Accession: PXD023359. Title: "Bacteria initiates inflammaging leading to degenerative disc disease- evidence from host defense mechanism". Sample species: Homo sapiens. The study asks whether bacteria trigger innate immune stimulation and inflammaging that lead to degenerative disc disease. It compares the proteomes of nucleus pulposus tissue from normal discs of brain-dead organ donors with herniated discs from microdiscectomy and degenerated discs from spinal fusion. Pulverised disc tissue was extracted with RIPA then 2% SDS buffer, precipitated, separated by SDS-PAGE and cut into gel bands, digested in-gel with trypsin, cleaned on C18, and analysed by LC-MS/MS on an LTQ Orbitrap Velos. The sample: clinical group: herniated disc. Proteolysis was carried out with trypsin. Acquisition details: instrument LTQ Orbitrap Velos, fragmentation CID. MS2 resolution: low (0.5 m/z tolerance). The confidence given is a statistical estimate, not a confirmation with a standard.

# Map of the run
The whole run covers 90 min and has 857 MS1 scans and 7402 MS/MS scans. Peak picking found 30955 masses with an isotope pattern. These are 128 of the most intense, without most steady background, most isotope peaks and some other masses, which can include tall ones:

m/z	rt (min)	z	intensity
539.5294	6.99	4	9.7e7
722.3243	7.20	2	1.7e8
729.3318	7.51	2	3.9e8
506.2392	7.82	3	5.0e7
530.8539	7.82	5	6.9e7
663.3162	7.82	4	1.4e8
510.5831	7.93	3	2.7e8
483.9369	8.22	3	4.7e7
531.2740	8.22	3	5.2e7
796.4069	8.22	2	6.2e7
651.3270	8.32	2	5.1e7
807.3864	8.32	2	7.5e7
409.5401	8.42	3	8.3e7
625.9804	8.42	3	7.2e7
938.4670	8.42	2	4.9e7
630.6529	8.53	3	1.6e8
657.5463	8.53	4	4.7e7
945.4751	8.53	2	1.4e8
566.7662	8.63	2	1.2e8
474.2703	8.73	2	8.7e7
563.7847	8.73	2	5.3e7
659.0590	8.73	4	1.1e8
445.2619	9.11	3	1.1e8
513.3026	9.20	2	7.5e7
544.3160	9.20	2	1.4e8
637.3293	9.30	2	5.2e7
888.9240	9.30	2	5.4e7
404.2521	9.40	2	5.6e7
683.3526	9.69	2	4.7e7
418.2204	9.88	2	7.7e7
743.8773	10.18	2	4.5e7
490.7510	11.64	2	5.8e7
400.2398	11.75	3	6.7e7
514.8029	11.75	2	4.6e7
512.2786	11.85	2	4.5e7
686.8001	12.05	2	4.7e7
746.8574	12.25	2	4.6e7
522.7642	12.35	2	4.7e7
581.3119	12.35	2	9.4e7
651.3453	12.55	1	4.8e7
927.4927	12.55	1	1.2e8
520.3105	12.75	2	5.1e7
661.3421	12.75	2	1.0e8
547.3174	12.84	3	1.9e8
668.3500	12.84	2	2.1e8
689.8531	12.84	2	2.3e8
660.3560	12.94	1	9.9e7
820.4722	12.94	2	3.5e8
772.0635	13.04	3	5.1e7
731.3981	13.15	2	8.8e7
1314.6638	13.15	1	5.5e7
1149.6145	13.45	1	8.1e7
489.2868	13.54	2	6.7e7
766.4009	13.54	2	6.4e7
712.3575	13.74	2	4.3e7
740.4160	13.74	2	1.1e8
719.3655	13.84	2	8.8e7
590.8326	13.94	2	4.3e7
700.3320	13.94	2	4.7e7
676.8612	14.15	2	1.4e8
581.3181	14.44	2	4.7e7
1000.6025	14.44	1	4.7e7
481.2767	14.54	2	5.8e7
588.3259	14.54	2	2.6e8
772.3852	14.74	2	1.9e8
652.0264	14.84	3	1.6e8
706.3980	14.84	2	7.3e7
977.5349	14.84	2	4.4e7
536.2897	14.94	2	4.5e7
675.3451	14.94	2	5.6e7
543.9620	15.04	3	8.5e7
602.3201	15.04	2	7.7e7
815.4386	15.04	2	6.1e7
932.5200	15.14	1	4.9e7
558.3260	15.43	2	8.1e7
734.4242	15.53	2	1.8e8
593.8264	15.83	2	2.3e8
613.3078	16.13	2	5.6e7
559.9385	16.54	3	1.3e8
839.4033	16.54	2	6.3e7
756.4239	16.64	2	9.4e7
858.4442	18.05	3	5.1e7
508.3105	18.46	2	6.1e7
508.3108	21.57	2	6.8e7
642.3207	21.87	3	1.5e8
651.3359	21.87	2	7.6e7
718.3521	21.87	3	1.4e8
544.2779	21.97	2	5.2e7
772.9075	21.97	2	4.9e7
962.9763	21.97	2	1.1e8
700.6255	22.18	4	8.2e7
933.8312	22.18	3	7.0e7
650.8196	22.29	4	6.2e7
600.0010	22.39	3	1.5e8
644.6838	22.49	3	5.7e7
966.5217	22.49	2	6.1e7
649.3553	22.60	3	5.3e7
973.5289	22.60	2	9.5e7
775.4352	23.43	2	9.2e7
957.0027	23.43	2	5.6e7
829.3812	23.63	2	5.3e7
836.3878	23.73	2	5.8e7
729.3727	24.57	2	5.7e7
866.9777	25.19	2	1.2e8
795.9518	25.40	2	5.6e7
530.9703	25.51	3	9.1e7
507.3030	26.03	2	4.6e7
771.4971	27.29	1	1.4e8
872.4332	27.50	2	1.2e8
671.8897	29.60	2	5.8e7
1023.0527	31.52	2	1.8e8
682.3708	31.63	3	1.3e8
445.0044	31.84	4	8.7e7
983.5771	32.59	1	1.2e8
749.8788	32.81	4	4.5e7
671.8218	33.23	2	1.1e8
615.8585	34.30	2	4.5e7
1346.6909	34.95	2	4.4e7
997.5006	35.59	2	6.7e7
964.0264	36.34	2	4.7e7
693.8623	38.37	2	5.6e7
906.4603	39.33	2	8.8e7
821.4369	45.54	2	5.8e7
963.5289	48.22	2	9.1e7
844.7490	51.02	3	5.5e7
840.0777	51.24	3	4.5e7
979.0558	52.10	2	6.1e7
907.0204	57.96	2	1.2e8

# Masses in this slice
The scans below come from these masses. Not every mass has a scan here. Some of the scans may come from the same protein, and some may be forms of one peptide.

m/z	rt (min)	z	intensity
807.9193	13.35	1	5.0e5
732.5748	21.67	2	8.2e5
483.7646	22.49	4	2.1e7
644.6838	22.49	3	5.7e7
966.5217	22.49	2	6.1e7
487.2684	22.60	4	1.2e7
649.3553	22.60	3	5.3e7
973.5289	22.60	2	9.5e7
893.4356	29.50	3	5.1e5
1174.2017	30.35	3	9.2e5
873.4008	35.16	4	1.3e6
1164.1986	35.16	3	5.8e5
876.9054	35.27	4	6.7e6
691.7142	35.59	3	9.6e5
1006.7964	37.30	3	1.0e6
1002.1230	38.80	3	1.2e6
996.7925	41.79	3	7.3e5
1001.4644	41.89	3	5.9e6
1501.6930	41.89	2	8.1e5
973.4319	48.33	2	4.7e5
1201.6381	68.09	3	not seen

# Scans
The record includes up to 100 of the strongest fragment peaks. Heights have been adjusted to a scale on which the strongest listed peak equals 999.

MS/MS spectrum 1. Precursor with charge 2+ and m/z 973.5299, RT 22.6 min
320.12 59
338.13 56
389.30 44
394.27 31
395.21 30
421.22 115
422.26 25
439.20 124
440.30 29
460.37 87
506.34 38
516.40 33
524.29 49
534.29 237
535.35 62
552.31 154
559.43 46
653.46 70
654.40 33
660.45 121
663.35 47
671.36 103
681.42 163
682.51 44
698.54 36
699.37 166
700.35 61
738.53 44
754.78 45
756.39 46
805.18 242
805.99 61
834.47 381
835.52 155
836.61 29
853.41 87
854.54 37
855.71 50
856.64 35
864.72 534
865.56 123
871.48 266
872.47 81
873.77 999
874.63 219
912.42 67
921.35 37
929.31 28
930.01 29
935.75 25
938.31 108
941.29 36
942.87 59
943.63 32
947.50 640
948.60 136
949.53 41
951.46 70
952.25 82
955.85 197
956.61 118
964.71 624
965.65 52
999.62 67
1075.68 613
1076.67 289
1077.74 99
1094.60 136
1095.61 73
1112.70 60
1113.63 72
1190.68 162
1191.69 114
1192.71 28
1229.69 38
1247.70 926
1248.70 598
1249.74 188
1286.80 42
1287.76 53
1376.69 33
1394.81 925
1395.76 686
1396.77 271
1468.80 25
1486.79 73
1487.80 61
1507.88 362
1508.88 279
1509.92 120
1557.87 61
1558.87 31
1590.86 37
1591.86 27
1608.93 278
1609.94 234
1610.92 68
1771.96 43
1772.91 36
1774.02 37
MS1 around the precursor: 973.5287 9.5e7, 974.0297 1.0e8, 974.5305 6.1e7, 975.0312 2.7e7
Top candidate: SLHTLFGDKLC[Propionamide]TVATLR [probable]
Peak assignments: b3-H2O (320.12), b3 (338.13), y3 (389.30), b4-H2O (421.22), b4 (439.20), b4 isotope (440.30), y4 (460.37), a5 (524.29), b5-H2O (534.29), b5 (552.31), y5 (559.43), y6 (660.45), a6 (671.36), b6-H2O (681.42), b6-H2O isotope (682.51), b6 (699.37), b6 isotope (700.35), b7-H2O (738.53), b7 (756.39), y14++ (805.18), y7 (834.47), y7 isotope (835.52), b8-H2O (853.41), b8-H2O isotope (854.54), y15-H2O++ (864.72), b8 (871.48), b8 isotope (872.47), y15++ (873.77), y16++ (930.01), y8 (947.50), y8 isotope (948.60), precursor-H2O++ (964.71), b9 (999.62), y9 (1075.68), y9 isotope (1076.67), b10-H2O (1094.60), b10 (1112.70), y10 (1190.68), y10 isotope (1191.69), y11-H2O (1229.69), y11 (1247.70), y11 isotope (1248.70), b11 (1286.80), y12-H2O (1376.69), y12 (1394.81), y12 isotope (1395.76), b13-H2O (1468.80), b13 (1486.79), b13 isotope (1487.80), y13 (1507.88), y13 isotope (1508.88), b14 (1557.87), b14 isotope (1558.87), y14-H2O (1590.86), y14 (1608.93), y14 isotope (1609.94), b16 (1771.96), b16 isotope (1772.91)

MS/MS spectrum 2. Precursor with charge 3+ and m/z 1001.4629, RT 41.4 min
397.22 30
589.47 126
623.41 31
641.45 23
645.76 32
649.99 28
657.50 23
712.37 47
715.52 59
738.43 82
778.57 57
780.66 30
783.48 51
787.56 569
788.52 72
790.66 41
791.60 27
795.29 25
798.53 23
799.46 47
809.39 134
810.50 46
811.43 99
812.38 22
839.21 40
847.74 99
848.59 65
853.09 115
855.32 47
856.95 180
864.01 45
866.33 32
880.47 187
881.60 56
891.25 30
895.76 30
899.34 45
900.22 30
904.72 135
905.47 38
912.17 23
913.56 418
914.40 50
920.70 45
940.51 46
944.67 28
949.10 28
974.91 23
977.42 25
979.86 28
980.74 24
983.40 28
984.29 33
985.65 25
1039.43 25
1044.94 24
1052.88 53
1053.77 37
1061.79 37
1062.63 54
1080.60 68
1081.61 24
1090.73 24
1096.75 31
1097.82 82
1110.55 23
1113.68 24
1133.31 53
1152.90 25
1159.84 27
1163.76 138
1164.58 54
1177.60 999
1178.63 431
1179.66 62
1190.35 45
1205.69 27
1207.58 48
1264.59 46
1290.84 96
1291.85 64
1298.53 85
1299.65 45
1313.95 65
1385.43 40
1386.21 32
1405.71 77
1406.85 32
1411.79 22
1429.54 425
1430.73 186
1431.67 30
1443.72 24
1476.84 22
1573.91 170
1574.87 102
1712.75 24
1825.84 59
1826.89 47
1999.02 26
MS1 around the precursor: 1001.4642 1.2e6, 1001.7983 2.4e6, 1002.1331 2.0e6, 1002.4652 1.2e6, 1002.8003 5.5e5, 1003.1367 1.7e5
Top candidate: SHC[Carbamidomethyl]IAE[Methyl]VENDEMPADLPSLAADFVE[Methyl]SK [favoured]
Peak assignments: y11++ (589.47), y5 (623.41), b6 (712.37), y6 (738.43), y15++ (787.56), b14++ (799.46), y7 (809.39), y7 isotope (810.50), b7 (811.43), b7 isotope (812.38), b15-H2O++ (847.74), y16++ (853.09), b15++ (856.95), y8 (880.47), y8 isotope (881.60), b16-H2O++ or b16-NH3++ (904.72), b16++ (913.56), b8 (940.51), y18++ (974.91), y10 (1080.60), y10 isotope (1081.61), y20++ (1096.75), b20++ (1097.82), y11 (1177.60), y11 isotope (1178.63), y12 (1290.84), y12 isotope (1291.85), b11 (1298.53), b11 isotope (1299.65), y13 (1405.71), y13 isotope (1406.85), b12 (1429.54), b12 isotope (1430.73), y14 (1476.84), y15 (1573.91), y15 isotope (1574.87), b15 (1712.75), b16 (1825.84), b16 isotope (1826.89)

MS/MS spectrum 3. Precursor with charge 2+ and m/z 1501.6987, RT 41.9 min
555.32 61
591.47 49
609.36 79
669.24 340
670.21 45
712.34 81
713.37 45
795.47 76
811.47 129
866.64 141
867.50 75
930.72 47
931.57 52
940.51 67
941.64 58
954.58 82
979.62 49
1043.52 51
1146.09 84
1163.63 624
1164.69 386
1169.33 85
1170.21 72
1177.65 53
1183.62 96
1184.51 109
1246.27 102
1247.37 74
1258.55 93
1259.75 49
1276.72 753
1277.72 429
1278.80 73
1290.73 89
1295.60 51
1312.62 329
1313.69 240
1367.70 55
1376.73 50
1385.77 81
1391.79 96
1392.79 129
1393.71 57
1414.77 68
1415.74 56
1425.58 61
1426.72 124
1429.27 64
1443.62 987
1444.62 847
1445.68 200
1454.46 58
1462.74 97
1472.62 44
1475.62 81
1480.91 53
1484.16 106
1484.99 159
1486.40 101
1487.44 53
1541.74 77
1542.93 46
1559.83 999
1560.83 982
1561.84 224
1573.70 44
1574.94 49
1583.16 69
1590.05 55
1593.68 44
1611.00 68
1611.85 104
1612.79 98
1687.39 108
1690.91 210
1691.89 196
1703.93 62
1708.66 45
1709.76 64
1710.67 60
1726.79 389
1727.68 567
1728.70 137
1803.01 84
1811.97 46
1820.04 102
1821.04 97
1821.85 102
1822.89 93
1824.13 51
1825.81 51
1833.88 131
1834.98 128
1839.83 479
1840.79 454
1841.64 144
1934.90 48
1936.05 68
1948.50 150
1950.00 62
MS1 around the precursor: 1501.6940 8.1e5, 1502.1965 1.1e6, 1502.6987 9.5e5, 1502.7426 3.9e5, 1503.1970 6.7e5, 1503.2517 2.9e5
Top candidate: SHC[Carbamidomethyl]IAE[Methyl]VENDE[Methyl]MPADLPSLAADFVESK [uncertain] or SHC[Carbamidomethyl]IAE[Methyl]VE[Methyl]NDEMPADLPSLAADFVESK [outside chance] or SHC[Carbamidomethyl]IAE[Methyl]VEND[Methyl]EMPADLPSLAADFVESK [outside chance]
Peak assignments (first sequence): y5 (609.36), b6 (712.34), b6 isotope (713.37), y7 (795.47), b7 (811.47), y8 (866.64), y8 isotope (867.50), b8 (940.51), y9 (979.62), y21++ (1146.09), y11 (1163.63), y11 isotope (1164.69), y12 (1276.72), y12 isotope (1277.72), b11-NH3 (1295.60), b11 (1312.62), b11 isotope (1313.69), y13 (1391.79), b12-H2O (1425.58), b12-NH3 (1426.72), b12 (1443.62), b12 isotope (1444.62), y14 (1462.74), y15-H2O (1541.74), y15-H2O isotope (1542.93), y15 (1559.83), y15 isotope (1560.83), b14-H2O (1593.68), b14 (1611.85), b14 isotope (1612.79), y16 (1690.91), y16 isotope (1691.89), b15-H2O (1708.66), b15-NH3 (1709.76), b15-NH3 isotope (1710.67), b15 (1726.79), y17 (1833.88), y17 isotope (1834.98), b16 (1839.83), b16 isotope (1840.79)

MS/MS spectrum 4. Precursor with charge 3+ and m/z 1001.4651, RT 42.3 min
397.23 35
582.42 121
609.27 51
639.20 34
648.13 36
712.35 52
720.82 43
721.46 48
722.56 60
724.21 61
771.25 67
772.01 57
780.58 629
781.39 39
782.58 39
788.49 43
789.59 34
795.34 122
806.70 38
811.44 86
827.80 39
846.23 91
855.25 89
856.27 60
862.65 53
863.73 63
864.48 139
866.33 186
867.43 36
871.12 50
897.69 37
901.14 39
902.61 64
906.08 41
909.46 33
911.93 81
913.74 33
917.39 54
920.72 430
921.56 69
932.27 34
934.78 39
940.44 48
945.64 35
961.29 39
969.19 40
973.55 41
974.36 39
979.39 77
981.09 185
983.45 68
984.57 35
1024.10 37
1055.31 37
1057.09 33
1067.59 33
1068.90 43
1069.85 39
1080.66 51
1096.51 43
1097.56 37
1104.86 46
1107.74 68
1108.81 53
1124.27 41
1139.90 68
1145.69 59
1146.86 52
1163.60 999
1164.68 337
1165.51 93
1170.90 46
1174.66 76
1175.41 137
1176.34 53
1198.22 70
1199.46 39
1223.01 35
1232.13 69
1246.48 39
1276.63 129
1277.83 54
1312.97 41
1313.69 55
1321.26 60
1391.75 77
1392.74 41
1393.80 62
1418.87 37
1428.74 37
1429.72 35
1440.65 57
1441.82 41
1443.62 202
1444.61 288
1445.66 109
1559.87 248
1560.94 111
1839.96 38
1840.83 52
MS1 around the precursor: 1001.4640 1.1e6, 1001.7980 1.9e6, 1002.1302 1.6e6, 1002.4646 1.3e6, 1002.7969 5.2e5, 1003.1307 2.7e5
Top candidate: SHC[Carbamidomethyl]IAE[Methyl]VENDE[Methyl]MPADLPSLAADFVESK [uncertain] or SHC[Carbamidomethyl]IAE[Methyl]VEND[Methyl]EMPADLPSLAADFVESK [outside chance]
Peak assignments (first sequence): y11++ (582.42), y5 (609.27), b6 (712.35), y6 (724.21), y15++ (780.58), y7 (795.34), b7 (811.44), y16++ (846.23), b15-H2O++ or b15-NH3++ (855.25), y8 (866.33), y8 isotope (867.43), b16++ (920.72), b8 (940.44), y9 (979.39), y11 (1163.60), y11 isotope (1164.68), y12 (1276.63), y12 isotope (1277.83), y13 (1391.75), y13 isotope (1392.74), b26++ (1428.74), b12 (1443.62), y15 (1559.87), y15 isotope (1560.94), b16 (1839.96), b16 isotope (1840.83)

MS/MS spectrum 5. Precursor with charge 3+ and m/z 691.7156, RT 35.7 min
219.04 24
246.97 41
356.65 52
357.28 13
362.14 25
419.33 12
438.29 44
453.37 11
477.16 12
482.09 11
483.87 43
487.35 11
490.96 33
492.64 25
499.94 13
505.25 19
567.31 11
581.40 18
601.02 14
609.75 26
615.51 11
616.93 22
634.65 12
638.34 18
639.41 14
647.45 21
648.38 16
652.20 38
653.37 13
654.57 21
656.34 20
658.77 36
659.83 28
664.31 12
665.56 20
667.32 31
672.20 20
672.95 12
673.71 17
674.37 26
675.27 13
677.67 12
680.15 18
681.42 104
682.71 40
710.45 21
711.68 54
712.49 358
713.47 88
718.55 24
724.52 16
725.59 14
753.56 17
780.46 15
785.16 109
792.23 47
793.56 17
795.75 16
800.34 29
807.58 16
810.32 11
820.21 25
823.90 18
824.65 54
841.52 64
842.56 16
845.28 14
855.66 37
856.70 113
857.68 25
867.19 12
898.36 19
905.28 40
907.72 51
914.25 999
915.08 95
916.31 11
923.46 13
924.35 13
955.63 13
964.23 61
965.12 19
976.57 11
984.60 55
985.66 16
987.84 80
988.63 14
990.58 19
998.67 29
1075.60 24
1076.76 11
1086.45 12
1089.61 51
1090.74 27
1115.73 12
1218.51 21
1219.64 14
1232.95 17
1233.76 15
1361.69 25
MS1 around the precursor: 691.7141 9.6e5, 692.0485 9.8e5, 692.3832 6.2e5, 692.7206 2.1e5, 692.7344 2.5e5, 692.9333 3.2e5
Top candidate: VFDE[Methyl]FKPLVE[Methyl]EPQNLIK [favoured] or VFDE[Methyl]FKPLVEE[Methyl]PQNLIK [outside chance]
Peak assignments (first sequence): b3 (362.14), y8-H2O++ (483.87), b10++ (616.93), y11++ (647.45), b5 (652.20), b5 isotope (653.37), b11++ (681.42), y12++ (711.68), y6 (712.49), y6 isotope (713.47), y13++ or b13-H2O++ (785.16), y7 (841.52), y7 isotope (842.56), y14++ (856.70), b15++ (907.72), y15++ (914.25), b16++ (964.23), y8 (984.60), y8 isotope (985.66), y16++ (987.84), b9 (1089.61), b9 isotope (1090.74), b11 (1361.69)

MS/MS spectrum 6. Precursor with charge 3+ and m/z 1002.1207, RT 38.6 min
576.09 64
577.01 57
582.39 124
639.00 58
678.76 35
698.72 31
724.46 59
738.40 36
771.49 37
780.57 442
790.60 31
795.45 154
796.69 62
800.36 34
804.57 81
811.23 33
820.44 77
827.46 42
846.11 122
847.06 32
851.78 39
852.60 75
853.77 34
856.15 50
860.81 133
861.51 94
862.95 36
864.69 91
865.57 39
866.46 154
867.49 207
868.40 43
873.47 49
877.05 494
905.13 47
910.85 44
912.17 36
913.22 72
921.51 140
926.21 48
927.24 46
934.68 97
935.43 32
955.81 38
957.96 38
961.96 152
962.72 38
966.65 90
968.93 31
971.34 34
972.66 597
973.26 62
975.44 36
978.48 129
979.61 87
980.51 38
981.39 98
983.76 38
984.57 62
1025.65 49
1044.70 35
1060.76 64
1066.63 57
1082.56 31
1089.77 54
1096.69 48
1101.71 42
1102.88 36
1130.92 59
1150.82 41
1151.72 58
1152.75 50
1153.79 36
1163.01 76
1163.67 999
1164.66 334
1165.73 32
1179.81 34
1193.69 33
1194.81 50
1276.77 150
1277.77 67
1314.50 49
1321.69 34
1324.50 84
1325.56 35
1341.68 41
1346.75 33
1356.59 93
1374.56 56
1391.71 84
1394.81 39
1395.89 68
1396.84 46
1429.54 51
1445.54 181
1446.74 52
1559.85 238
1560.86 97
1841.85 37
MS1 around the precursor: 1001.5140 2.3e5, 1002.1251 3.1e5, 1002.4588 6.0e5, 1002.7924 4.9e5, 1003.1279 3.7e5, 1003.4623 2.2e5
Top candidate: SHC[Carbamidomethyl]IAEVENDE[Methyl]M[Oxidation]PADLPSLAADFVESK [outside chance] or SH[Oxidation]C[Carbamidomethyl]IAEVENDE[Methyl]MPADLPSLAADFVESK [outside chance] or SHC[Carbamidomethyl]IAEVEND[Methyl]EM[Oxidation]PADLPSLAADFVESK [outside chance] or SHC[Carbamidomethyl]IAE[Methyl]VENDEM[Oxidation]PADLPSLAADFVESK [outside chance]
Peak assignments (first sequence): y11++ (582.39), y6 (724.46), y15++ (780.57), y7 (795.45), b15++ (864.69), y8 (866.46), b16++ (921.51), y10 (1066.63), y11 (1163.67), y11 isotope (1164.66), y12 (1276.77), y12 isotope (1277.77), b24++ (1321.69), y13 (1391.71), b12 (1445.54), b12 isotope (1446.74), y15 (1559.85), y15 isotope (1560.86), b16 (1841.85)

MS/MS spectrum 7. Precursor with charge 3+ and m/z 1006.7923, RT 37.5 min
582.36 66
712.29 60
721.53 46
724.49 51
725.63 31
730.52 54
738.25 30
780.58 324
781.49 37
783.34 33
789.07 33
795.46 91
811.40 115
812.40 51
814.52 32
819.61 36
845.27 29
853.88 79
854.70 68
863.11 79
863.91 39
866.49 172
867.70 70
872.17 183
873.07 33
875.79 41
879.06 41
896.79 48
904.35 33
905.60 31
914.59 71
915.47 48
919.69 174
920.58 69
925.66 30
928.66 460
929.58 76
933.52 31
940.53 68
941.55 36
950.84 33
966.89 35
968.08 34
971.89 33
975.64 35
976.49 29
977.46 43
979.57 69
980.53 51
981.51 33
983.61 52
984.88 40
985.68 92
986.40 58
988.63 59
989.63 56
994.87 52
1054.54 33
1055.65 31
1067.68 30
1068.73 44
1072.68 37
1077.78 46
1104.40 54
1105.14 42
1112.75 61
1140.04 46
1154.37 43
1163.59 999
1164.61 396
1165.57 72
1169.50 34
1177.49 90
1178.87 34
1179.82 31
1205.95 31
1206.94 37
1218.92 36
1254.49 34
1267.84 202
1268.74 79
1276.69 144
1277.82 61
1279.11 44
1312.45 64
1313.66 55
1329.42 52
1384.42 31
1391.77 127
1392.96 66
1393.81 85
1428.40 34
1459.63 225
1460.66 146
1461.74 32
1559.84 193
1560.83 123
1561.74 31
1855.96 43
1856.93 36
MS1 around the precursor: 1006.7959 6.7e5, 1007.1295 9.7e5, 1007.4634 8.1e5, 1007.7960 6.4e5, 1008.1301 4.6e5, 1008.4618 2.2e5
Top candidate: SHC[Carbamidomethyl]IAE[Methyl]VENDE[Methyl]M[Oxidation]PADLPSLAADFVESK [favoured] or SHC[Carbamidomethyl]IAE[Methyl]VEND[Methyl]EM[Oxidation]PADLPSLAADFVESK [outside chance]
Peak assignments (first sequence): b6 (712.29), y6 (724.49), y6 isotope (725.63), y15++ (780.58), y7 (795.46), b7 (811.40), b7 isotope (812.40), b14++ (814.52), y8 (866.49), b15++ (872.17), b16-H2O++ (919.69), y17++ (925.66), b16++ (928.66), b8 (940.53), b8 isotope (941.55), y9 (979.57), y9 isotope (980.53), b9 (1054.54), y11 (1163.59), y11 isotope (1164.61), b10 (1169.50), y12 (1276.69), y12 isotope (1277.82), b23++ (1279.11), y13 (1391.77), y13 isotope (1392.96), b12 (1459.63), b12 isotope (1460.66), y15 (1559.84), y15 isotope (1560.83), b16 (1855.96), b16 isotope (1856.93)

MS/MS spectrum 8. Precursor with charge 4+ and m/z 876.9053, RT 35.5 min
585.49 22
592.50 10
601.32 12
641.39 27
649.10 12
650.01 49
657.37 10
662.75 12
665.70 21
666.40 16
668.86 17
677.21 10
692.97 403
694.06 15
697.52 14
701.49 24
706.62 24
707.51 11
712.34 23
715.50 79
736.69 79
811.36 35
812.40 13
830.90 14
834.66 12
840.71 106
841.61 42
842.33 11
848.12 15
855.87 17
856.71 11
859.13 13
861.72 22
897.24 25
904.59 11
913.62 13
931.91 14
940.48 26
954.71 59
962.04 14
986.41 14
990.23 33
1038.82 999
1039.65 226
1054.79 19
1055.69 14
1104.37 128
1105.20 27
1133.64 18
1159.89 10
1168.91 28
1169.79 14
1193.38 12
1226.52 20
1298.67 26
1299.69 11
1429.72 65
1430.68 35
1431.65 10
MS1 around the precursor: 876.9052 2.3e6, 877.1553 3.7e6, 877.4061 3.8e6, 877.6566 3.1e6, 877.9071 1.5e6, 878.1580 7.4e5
Top candidate: SHC[Carbamidomethyl]IAE[Methyl]VENDEMPADLPSLAADFVE[Methyl]SKDVC[Carbamidomethyl]K [outside chance] or SHC[Carbamidomethyl]IAE[Methyl]VENDEMPADLPSLAAD[Methyl]FVESKDVC[Carbamidomethyl]K [outside chance]
Peak assignments (first sequence): b10++ (585.49), b11++ (650.01), y19+++ (692.97), b6 (712.34), b12++ (715.50), b7 (811.36), b7 isotope (812.40), y15++ (840.71), y16++ (897.24), b8 (940.48), y17++ (954.71), y18++ (990.23), y19++ (1038.82), y20++ (1104.37), y21++ (1168.91), b11 (1298.67), b11 isotope (1299.69), b12 (1429.72), b12 isotope (1430.68)

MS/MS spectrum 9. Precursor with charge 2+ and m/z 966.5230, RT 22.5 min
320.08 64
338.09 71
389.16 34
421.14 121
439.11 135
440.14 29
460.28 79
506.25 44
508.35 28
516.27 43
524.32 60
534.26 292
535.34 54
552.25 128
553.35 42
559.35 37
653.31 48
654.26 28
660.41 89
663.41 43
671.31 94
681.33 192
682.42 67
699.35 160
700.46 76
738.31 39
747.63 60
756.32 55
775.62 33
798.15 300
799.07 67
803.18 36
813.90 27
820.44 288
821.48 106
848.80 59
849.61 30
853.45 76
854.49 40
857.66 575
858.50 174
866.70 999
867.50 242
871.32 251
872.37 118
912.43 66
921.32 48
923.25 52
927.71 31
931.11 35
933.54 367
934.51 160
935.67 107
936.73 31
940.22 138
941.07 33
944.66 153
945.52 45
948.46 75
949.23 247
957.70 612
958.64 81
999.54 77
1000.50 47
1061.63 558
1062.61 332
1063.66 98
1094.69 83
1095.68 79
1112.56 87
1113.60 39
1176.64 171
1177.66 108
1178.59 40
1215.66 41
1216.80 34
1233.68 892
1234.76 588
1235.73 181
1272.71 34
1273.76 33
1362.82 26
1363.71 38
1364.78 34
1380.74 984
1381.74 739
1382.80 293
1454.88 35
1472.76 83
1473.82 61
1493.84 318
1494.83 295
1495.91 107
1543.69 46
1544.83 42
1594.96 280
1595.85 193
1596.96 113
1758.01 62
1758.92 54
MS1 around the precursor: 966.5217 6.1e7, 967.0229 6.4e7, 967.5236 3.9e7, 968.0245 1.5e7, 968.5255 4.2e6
Relative to scan 1, this peptide measures about 14.01 Da lighter. Recurring here: that scan's b7, b8, b9, b10, y3, y4, y5 and y6. Shifted by that mass: that scan's b11 to 1272.71, b13 to 1472.76, b14 to 1543.69, b16 to 1758.01, y7 to 820.44.
Top candidate: SLHTLFGDKLC[Carbamidomethyl]TVATLR [secure]
Peak assignments: b3 (338.09), y3 (389.16), b4-H2O (421.14), b4 (439.11), b4 isotope (440.14), y4 (460.28), a5 (524.32), b5-H2O (534.26), b5 (552.25), b5 isotope (553.35), y5 (559.35), y6 (660.41), a6 (671.31), b6-H2O (681.33), b6-H2O isotope (682.42), b6 (699.35), b6 isotope (700.46), b7 (756.32), y14++ (798.15), y7 (820.44), y7 isotope (821.48), b8-H2O (853.45), b8-H2O isotope (854.49), y15-H2O++ (857.66), y15++ (866.70), b8 (871.32), b8 isotope (872.37), y8 (933.54), y8 isotope (934.51), precursor-H2O++ (957.70), b9 (999.54), b9 isotope (1000.50), y9 (1061.63), y9 isotope (1062.61), b10-H2O (1094.69), b10 (1112.56), b10 isotope (1113.60), y10 (1176.64), y10 isotope (1177.66), y11-H2O (1215.66), y11-H2O isotope (1216.80), y11 (1233.68), y11 isotope (1234.76), b11 (1272.71), b11 isotope (1273.76), y12-H2O (1362.82), y12-NH3 (1363.71), y12-NH3 isotope (1364.78), y12 (1380.74), y12 isotope (1381.74), b13-H2O (1454.88), b13 (1472.76), b13 isotope (1473.82), y13 (1493.84), y13 isotope (1494.83), b14 (1543.69), b14 isotope (1544.83), y14 (1594.96), y14 isotope (1595.85), b16 (1758.01), b16 isotope (1758.92)

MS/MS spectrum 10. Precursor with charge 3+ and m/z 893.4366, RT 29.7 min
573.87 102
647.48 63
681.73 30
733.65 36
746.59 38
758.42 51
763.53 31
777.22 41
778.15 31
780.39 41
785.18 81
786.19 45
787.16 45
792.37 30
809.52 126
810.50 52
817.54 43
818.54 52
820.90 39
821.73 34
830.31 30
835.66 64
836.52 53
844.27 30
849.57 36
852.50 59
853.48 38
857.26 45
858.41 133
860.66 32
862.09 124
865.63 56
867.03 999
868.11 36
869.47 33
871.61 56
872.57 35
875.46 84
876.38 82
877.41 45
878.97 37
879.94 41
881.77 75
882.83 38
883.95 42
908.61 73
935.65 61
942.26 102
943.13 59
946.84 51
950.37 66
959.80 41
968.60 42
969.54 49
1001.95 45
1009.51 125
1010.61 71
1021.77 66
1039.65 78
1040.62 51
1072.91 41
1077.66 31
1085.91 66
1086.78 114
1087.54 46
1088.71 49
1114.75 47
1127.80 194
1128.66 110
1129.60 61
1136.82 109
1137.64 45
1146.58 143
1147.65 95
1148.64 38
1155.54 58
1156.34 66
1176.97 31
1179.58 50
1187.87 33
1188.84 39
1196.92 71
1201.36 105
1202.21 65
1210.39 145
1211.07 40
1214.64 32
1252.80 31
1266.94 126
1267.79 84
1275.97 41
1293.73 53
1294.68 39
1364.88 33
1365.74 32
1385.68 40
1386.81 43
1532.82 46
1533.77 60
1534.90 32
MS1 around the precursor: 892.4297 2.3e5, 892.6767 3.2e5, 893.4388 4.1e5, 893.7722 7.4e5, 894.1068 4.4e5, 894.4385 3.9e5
Top candidate: unknown

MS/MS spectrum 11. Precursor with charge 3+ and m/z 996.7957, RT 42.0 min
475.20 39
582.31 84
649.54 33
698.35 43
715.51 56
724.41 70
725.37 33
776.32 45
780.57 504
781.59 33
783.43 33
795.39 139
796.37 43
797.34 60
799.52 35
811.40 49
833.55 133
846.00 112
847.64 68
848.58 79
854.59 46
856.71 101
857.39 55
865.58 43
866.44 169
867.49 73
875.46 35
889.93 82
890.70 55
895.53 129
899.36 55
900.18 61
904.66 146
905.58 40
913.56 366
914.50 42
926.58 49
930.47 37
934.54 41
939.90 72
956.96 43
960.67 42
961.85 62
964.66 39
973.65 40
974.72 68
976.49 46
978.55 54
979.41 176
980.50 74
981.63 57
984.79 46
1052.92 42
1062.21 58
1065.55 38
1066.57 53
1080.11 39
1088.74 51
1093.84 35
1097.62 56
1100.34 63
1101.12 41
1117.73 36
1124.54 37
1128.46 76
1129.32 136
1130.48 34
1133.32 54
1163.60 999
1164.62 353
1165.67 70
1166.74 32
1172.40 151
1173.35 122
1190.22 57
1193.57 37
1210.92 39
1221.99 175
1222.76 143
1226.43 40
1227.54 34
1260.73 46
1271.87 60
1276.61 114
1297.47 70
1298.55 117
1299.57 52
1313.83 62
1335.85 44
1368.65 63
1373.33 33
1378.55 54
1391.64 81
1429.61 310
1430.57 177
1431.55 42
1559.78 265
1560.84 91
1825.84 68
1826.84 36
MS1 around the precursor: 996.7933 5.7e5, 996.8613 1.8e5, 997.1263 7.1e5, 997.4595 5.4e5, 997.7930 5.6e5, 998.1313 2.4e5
Top candidate: not identified

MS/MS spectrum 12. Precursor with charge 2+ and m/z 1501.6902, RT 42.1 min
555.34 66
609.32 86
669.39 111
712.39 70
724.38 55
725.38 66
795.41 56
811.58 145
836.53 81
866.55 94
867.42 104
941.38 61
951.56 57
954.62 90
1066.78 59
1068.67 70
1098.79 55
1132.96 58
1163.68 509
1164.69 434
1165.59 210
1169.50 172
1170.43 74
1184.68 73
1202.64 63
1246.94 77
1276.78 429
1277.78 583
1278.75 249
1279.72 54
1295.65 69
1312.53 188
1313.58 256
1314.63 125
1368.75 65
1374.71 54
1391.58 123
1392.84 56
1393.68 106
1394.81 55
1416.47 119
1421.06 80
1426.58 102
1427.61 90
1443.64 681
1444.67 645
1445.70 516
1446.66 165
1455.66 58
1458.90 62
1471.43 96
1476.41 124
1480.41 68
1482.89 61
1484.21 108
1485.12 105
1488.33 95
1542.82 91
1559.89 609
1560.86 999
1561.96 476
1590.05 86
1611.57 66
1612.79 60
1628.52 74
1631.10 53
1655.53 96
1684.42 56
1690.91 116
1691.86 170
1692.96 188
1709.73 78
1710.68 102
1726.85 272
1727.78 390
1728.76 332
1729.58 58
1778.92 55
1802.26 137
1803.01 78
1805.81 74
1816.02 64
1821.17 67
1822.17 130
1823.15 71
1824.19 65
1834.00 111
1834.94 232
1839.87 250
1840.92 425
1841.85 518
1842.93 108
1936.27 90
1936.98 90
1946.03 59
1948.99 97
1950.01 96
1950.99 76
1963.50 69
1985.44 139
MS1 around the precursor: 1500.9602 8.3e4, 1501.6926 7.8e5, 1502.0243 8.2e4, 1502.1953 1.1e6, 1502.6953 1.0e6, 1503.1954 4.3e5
Top candidate: SHC[Carbamidomethyl]IAE[Methyl]VENDE[Methyl]MPADLPSLAADFVESK [favoured]
Peak assignments: y5 (609.32), b6 (712.39), y6 (724.38), y7 (795.41), b7 (811.58), y8 (866.55), y11 (1163.68), y11 isotope (1164.69), b10 (1169.50), b10 isotope (1170.43), y12 (1276.78), b11-NH3 (1295.65), b11 (1312.53), y13-NH3 (1374.71), b12-NH3 (1426.58), b12-NH3 isotope (1427.61), b12 (1443.64), b12 isotope (1444.67), y15-NH3 (1542.82), y15 (1559.89), y16 (1690.91), b15-NH3 (1709.73), b15-NH3 isotope (1710.68), b15 (1726.85), y17-H2O (1816.02), y17 (1834.00), b16 (1839.87), b17 (1936.98), y18 (1948.99), y18 isotope (1950.01)

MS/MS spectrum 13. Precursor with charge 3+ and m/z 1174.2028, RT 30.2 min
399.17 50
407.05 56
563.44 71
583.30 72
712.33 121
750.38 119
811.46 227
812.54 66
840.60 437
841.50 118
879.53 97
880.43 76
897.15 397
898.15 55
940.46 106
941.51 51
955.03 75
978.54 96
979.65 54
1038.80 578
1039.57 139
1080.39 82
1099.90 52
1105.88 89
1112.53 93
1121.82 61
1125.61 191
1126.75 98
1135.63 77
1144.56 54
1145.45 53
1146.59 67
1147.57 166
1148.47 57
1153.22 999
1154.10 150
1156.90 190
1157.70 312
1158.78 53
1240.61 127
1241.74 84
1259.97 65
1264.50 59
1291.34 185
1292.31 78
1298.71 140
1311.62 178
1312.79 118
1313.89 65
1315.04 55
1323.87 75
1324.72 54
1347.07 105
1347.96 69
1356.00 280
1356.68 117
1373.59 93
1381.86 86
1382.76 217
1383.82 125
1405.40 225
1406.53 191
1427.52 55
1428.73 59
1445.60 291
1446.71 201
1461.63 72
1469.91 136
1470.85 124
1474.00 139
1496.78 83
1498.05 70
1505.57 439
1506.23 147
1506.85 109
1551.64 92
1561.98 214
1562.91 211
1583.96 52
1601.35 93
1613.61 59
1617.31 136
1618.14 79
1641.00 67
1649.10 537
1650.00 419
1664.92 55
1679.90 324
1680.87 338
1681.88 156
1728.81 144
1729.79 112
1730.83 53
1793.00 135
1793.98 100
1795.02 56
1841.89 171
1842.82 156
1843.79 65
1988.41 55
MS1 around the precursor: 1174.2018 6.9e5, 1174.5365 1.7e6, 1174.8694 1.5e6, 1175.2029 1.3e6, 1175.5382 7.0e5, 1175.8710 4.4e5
Top candidate: no peptide assigned

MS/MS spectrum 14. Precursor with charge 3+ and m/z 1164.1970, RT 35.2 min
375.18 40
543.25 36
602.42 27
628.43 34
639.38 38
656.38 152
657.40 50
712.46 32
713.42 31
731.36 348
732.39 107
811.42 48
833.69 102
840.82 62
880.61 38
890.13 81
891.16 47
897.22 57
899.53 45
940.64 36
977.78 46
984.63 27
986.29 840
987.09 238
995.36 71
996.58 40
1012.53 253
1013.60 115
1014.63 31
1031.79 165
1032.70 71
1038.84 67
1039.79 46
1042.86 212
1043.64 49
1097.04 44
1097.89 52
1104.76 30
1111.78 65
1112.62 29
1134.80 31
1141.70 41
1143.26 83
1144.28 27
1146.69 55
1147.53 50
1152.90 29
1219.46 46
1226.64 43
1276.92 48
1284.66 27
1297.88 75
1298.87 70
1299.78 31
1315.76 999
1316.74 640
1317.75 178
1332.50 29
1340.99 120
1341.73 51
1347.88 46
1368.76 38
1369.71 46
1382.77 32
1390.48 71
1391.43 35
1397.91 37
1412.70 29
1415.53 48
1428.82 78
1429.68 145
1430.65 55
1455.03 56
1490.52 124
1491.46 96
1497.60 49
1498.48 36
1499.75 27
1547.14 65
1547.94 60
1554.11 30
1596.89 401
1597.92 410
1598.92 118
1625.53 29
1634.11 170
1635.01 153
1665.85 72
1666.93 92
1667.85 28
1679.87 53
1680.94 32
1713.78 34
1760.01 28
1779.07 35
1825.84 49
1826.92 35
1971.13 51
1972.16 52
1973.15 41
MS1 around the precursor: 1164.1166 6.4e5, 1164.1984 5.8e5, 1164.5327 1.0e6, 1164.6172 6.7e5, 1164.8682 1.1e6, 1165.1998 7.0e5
Top candidate: SHC[Propionamide]IAEVENDEMPADLPSLAADFVESKDVC[Carbamidomethyl]K [favoured]
Peak assignments: b6 (712.46), b7 (811.42), y15++ (833.69), y16++ (890.13), y19++ or y28+++ (1031.79), y20++ (1097.04), y10 (1226.64), y24++ (1340.99), y12 (1368.76), b12 (1429.68), b12 isotope (1430.65), y27++ (1490.52), y29++ (1634.11), y15 (1665.85), y15 isotope (1666.93), y16 (1779.07), b16 (1825.84), b16 isotope (1826.92)

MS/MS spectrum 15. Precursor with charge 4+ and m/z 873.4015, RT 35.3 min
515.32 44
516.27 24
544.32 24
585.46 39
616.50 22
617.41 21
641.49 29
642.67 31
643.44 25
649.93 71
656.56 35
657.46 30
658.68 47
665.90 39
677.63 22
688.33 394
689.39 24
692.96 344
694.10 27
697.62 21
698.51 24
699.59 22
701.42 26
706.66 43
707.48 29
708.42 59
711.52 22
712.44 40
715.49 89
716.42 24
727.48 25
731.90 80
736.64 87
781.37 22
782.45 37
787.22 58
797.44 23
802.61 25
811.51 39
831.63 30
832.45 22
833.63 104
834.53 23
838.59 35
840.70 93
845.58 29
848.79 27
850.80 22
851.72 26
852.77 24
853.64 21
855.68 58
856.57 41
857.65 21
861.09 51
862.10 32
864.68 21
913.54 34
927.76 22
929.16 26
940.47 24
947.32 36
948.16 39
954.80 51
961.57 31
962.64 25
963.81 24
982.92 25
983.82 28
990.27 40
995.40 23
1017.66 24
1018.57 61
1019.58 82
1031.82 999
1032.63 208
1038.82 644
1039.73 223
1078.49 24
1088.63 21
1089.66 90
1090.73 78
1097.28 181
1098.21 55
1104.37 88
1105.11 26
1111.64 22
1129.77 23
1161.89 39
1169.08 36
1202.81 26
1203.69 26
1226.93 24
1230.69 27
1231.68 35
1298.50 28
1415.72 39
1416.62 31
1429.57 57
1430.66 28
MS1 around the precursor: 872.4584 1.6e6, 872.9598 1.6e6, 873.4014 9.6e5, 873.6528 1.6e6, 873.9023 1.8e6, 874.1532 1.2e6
Top candidate: SHC[Carbamidomethyl]IAE[Methyl]VENDEMPADLPSLAADFVESKDVC[Carbamidomethyl]K [uncertain] or SHC[Carbamidomethyl]IAEVE[Methyl]NDEMPADLPSLAADFVESKDVC[Carbamidomethyl]K [outside chance]
Peak assignments (first sequence): y19+++ (688.33), b6 (712.44), b12++ (715.49), y6 (736.64), b7 (811.51), y15++ (833.63), b8 (940.47), y19++ (1031.82), y29+++ (1089.66), y20++ (1097.28), y9 (1111.64), b11 (1298.50), b12 (1429.57), b12 isotope (1430.66)

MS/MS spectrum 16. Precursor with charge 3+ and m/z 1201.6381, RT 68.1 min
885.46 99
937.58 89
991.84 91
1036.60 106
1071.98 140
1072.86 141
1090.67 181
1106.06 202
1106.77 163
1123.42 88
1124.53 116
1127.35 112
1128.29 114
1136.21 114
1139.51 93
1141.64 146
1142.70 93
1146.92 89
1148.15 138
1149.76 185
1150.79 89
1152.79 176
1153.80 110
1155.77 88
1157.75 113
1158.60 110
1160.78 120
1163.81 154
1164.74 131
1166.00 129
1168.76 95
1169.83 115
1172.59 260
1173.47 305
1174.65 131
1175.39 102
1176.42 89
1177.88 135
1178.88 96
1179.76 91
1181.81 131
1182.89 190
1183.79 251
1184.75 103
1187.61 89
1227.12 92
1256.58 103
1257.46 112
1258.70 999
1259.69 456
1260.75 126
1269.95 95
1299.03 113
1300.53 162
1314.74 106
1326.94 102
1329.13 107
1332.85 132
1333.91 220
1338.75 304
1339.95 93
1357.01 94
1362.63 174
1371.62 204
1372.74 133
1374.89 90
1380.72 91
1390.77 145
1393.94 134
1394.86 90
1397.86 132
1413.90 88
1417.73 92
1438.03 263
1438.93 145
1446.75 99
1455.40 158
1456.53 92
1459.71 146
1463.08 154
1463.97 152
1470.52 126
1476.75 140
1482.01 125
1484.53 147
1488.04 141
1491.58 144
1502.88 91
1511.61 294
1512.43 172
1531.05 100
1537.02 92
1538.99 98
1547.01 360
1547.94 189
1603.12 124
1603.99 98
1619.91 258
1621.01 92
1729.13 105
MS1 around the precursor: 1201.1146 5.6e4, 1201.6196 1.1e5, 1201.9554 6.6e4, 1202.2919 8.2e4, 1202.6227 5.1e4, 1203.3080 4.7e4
Top candidate: no reliable match

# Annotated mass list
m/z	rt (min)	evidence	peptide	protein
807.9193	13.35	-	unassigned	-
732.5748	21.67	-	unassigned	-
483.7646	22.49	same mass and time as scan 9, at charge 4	SLHTLFGDKLC[Carbamidomethyl]TVATLR	ALB
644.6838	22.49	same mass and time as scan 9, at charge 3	SLHTLFGDKLC[Carbamidomethyl]TVATLR	ALB
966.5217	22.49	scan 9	SLHTLFGDKLC[Carbamidomethyl]TVATLR	ALB
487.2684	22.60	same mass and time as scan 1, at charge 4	SLHTLFGDKLC[Propionamide]TVATLR	ALB
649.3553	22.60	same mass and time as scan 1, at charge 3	SLHTLFGDKLC[Propionamide]TVATLR	ALB
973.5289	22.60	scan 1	SLHTLFGDKLC[Propionamide]TVATLR	ALB
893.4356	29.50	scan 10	unassigned	-
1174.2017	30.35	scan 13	unassigned	-
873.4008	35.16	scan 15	SHC[Carbamidomethyl]IAE[Methyl]VENDEMPADLPSLAADFVESKDVC[Carbamidomethyl]K (only a guess)	ALB, if the peptide is right
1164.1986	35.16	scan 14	SHC[Propionamide]IAEVENDEMPADLPSLAADFVESKDVC[Carbamidomethyl]K (uncertain)	ALB, if the peptide is right
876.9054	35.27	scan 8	SHC[Carbamidomethyl]IAE[Methyl]VENDEMPADLPSLAADFVE[Methyl]SKDVC[Carbamidomethyl]K (only a guess)	ALB, if the peptide is right
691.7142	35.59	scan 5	VFDE[Methyl]FKPLVE[Methyl]EPQNLIK (uncertain)	ALB, if the peptide is right
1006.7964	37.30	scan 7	SHC[Carbamidomethyl]IAE[Methyl]VENDE[Methyl]M[Oxidation]PADLPSLAADFVESK (uncertain)	ALB, if the peptide is right
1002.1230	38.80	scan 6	SHC[Carbamidomethyl]IAEVENDE[Methyl]M[Oxidation]PADLPSLAADFVESK (only a guess)	ALB, if the peptide is right
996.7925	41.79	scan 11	unassigned	-
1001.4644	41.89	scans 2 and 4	SHC[Carbamidomethyl]IAE[Methyl]VENDEMPADLPSLAADFVE[Methyl]SK (uncertain)	ALB, if the peptide is right
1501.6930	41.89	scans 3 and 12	SHC[Carbamidomethyl]IAE[Methyl]VENDE[Methyl]MPADLPSLAADFVESK (uncertain)	ALB, if the peptide is right
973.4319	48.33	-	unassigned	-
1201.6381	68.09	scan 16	unassigned	-

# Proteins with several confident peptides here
- Scans 1, 3 and 9: 2 peptides of Albumin (ALB, P02768). These scans cover residues 89-105 and 311-337 of its 609 residues. Scans 2, 4, 5, 6, 7, 8, 12, 14 and 15 may belong here too.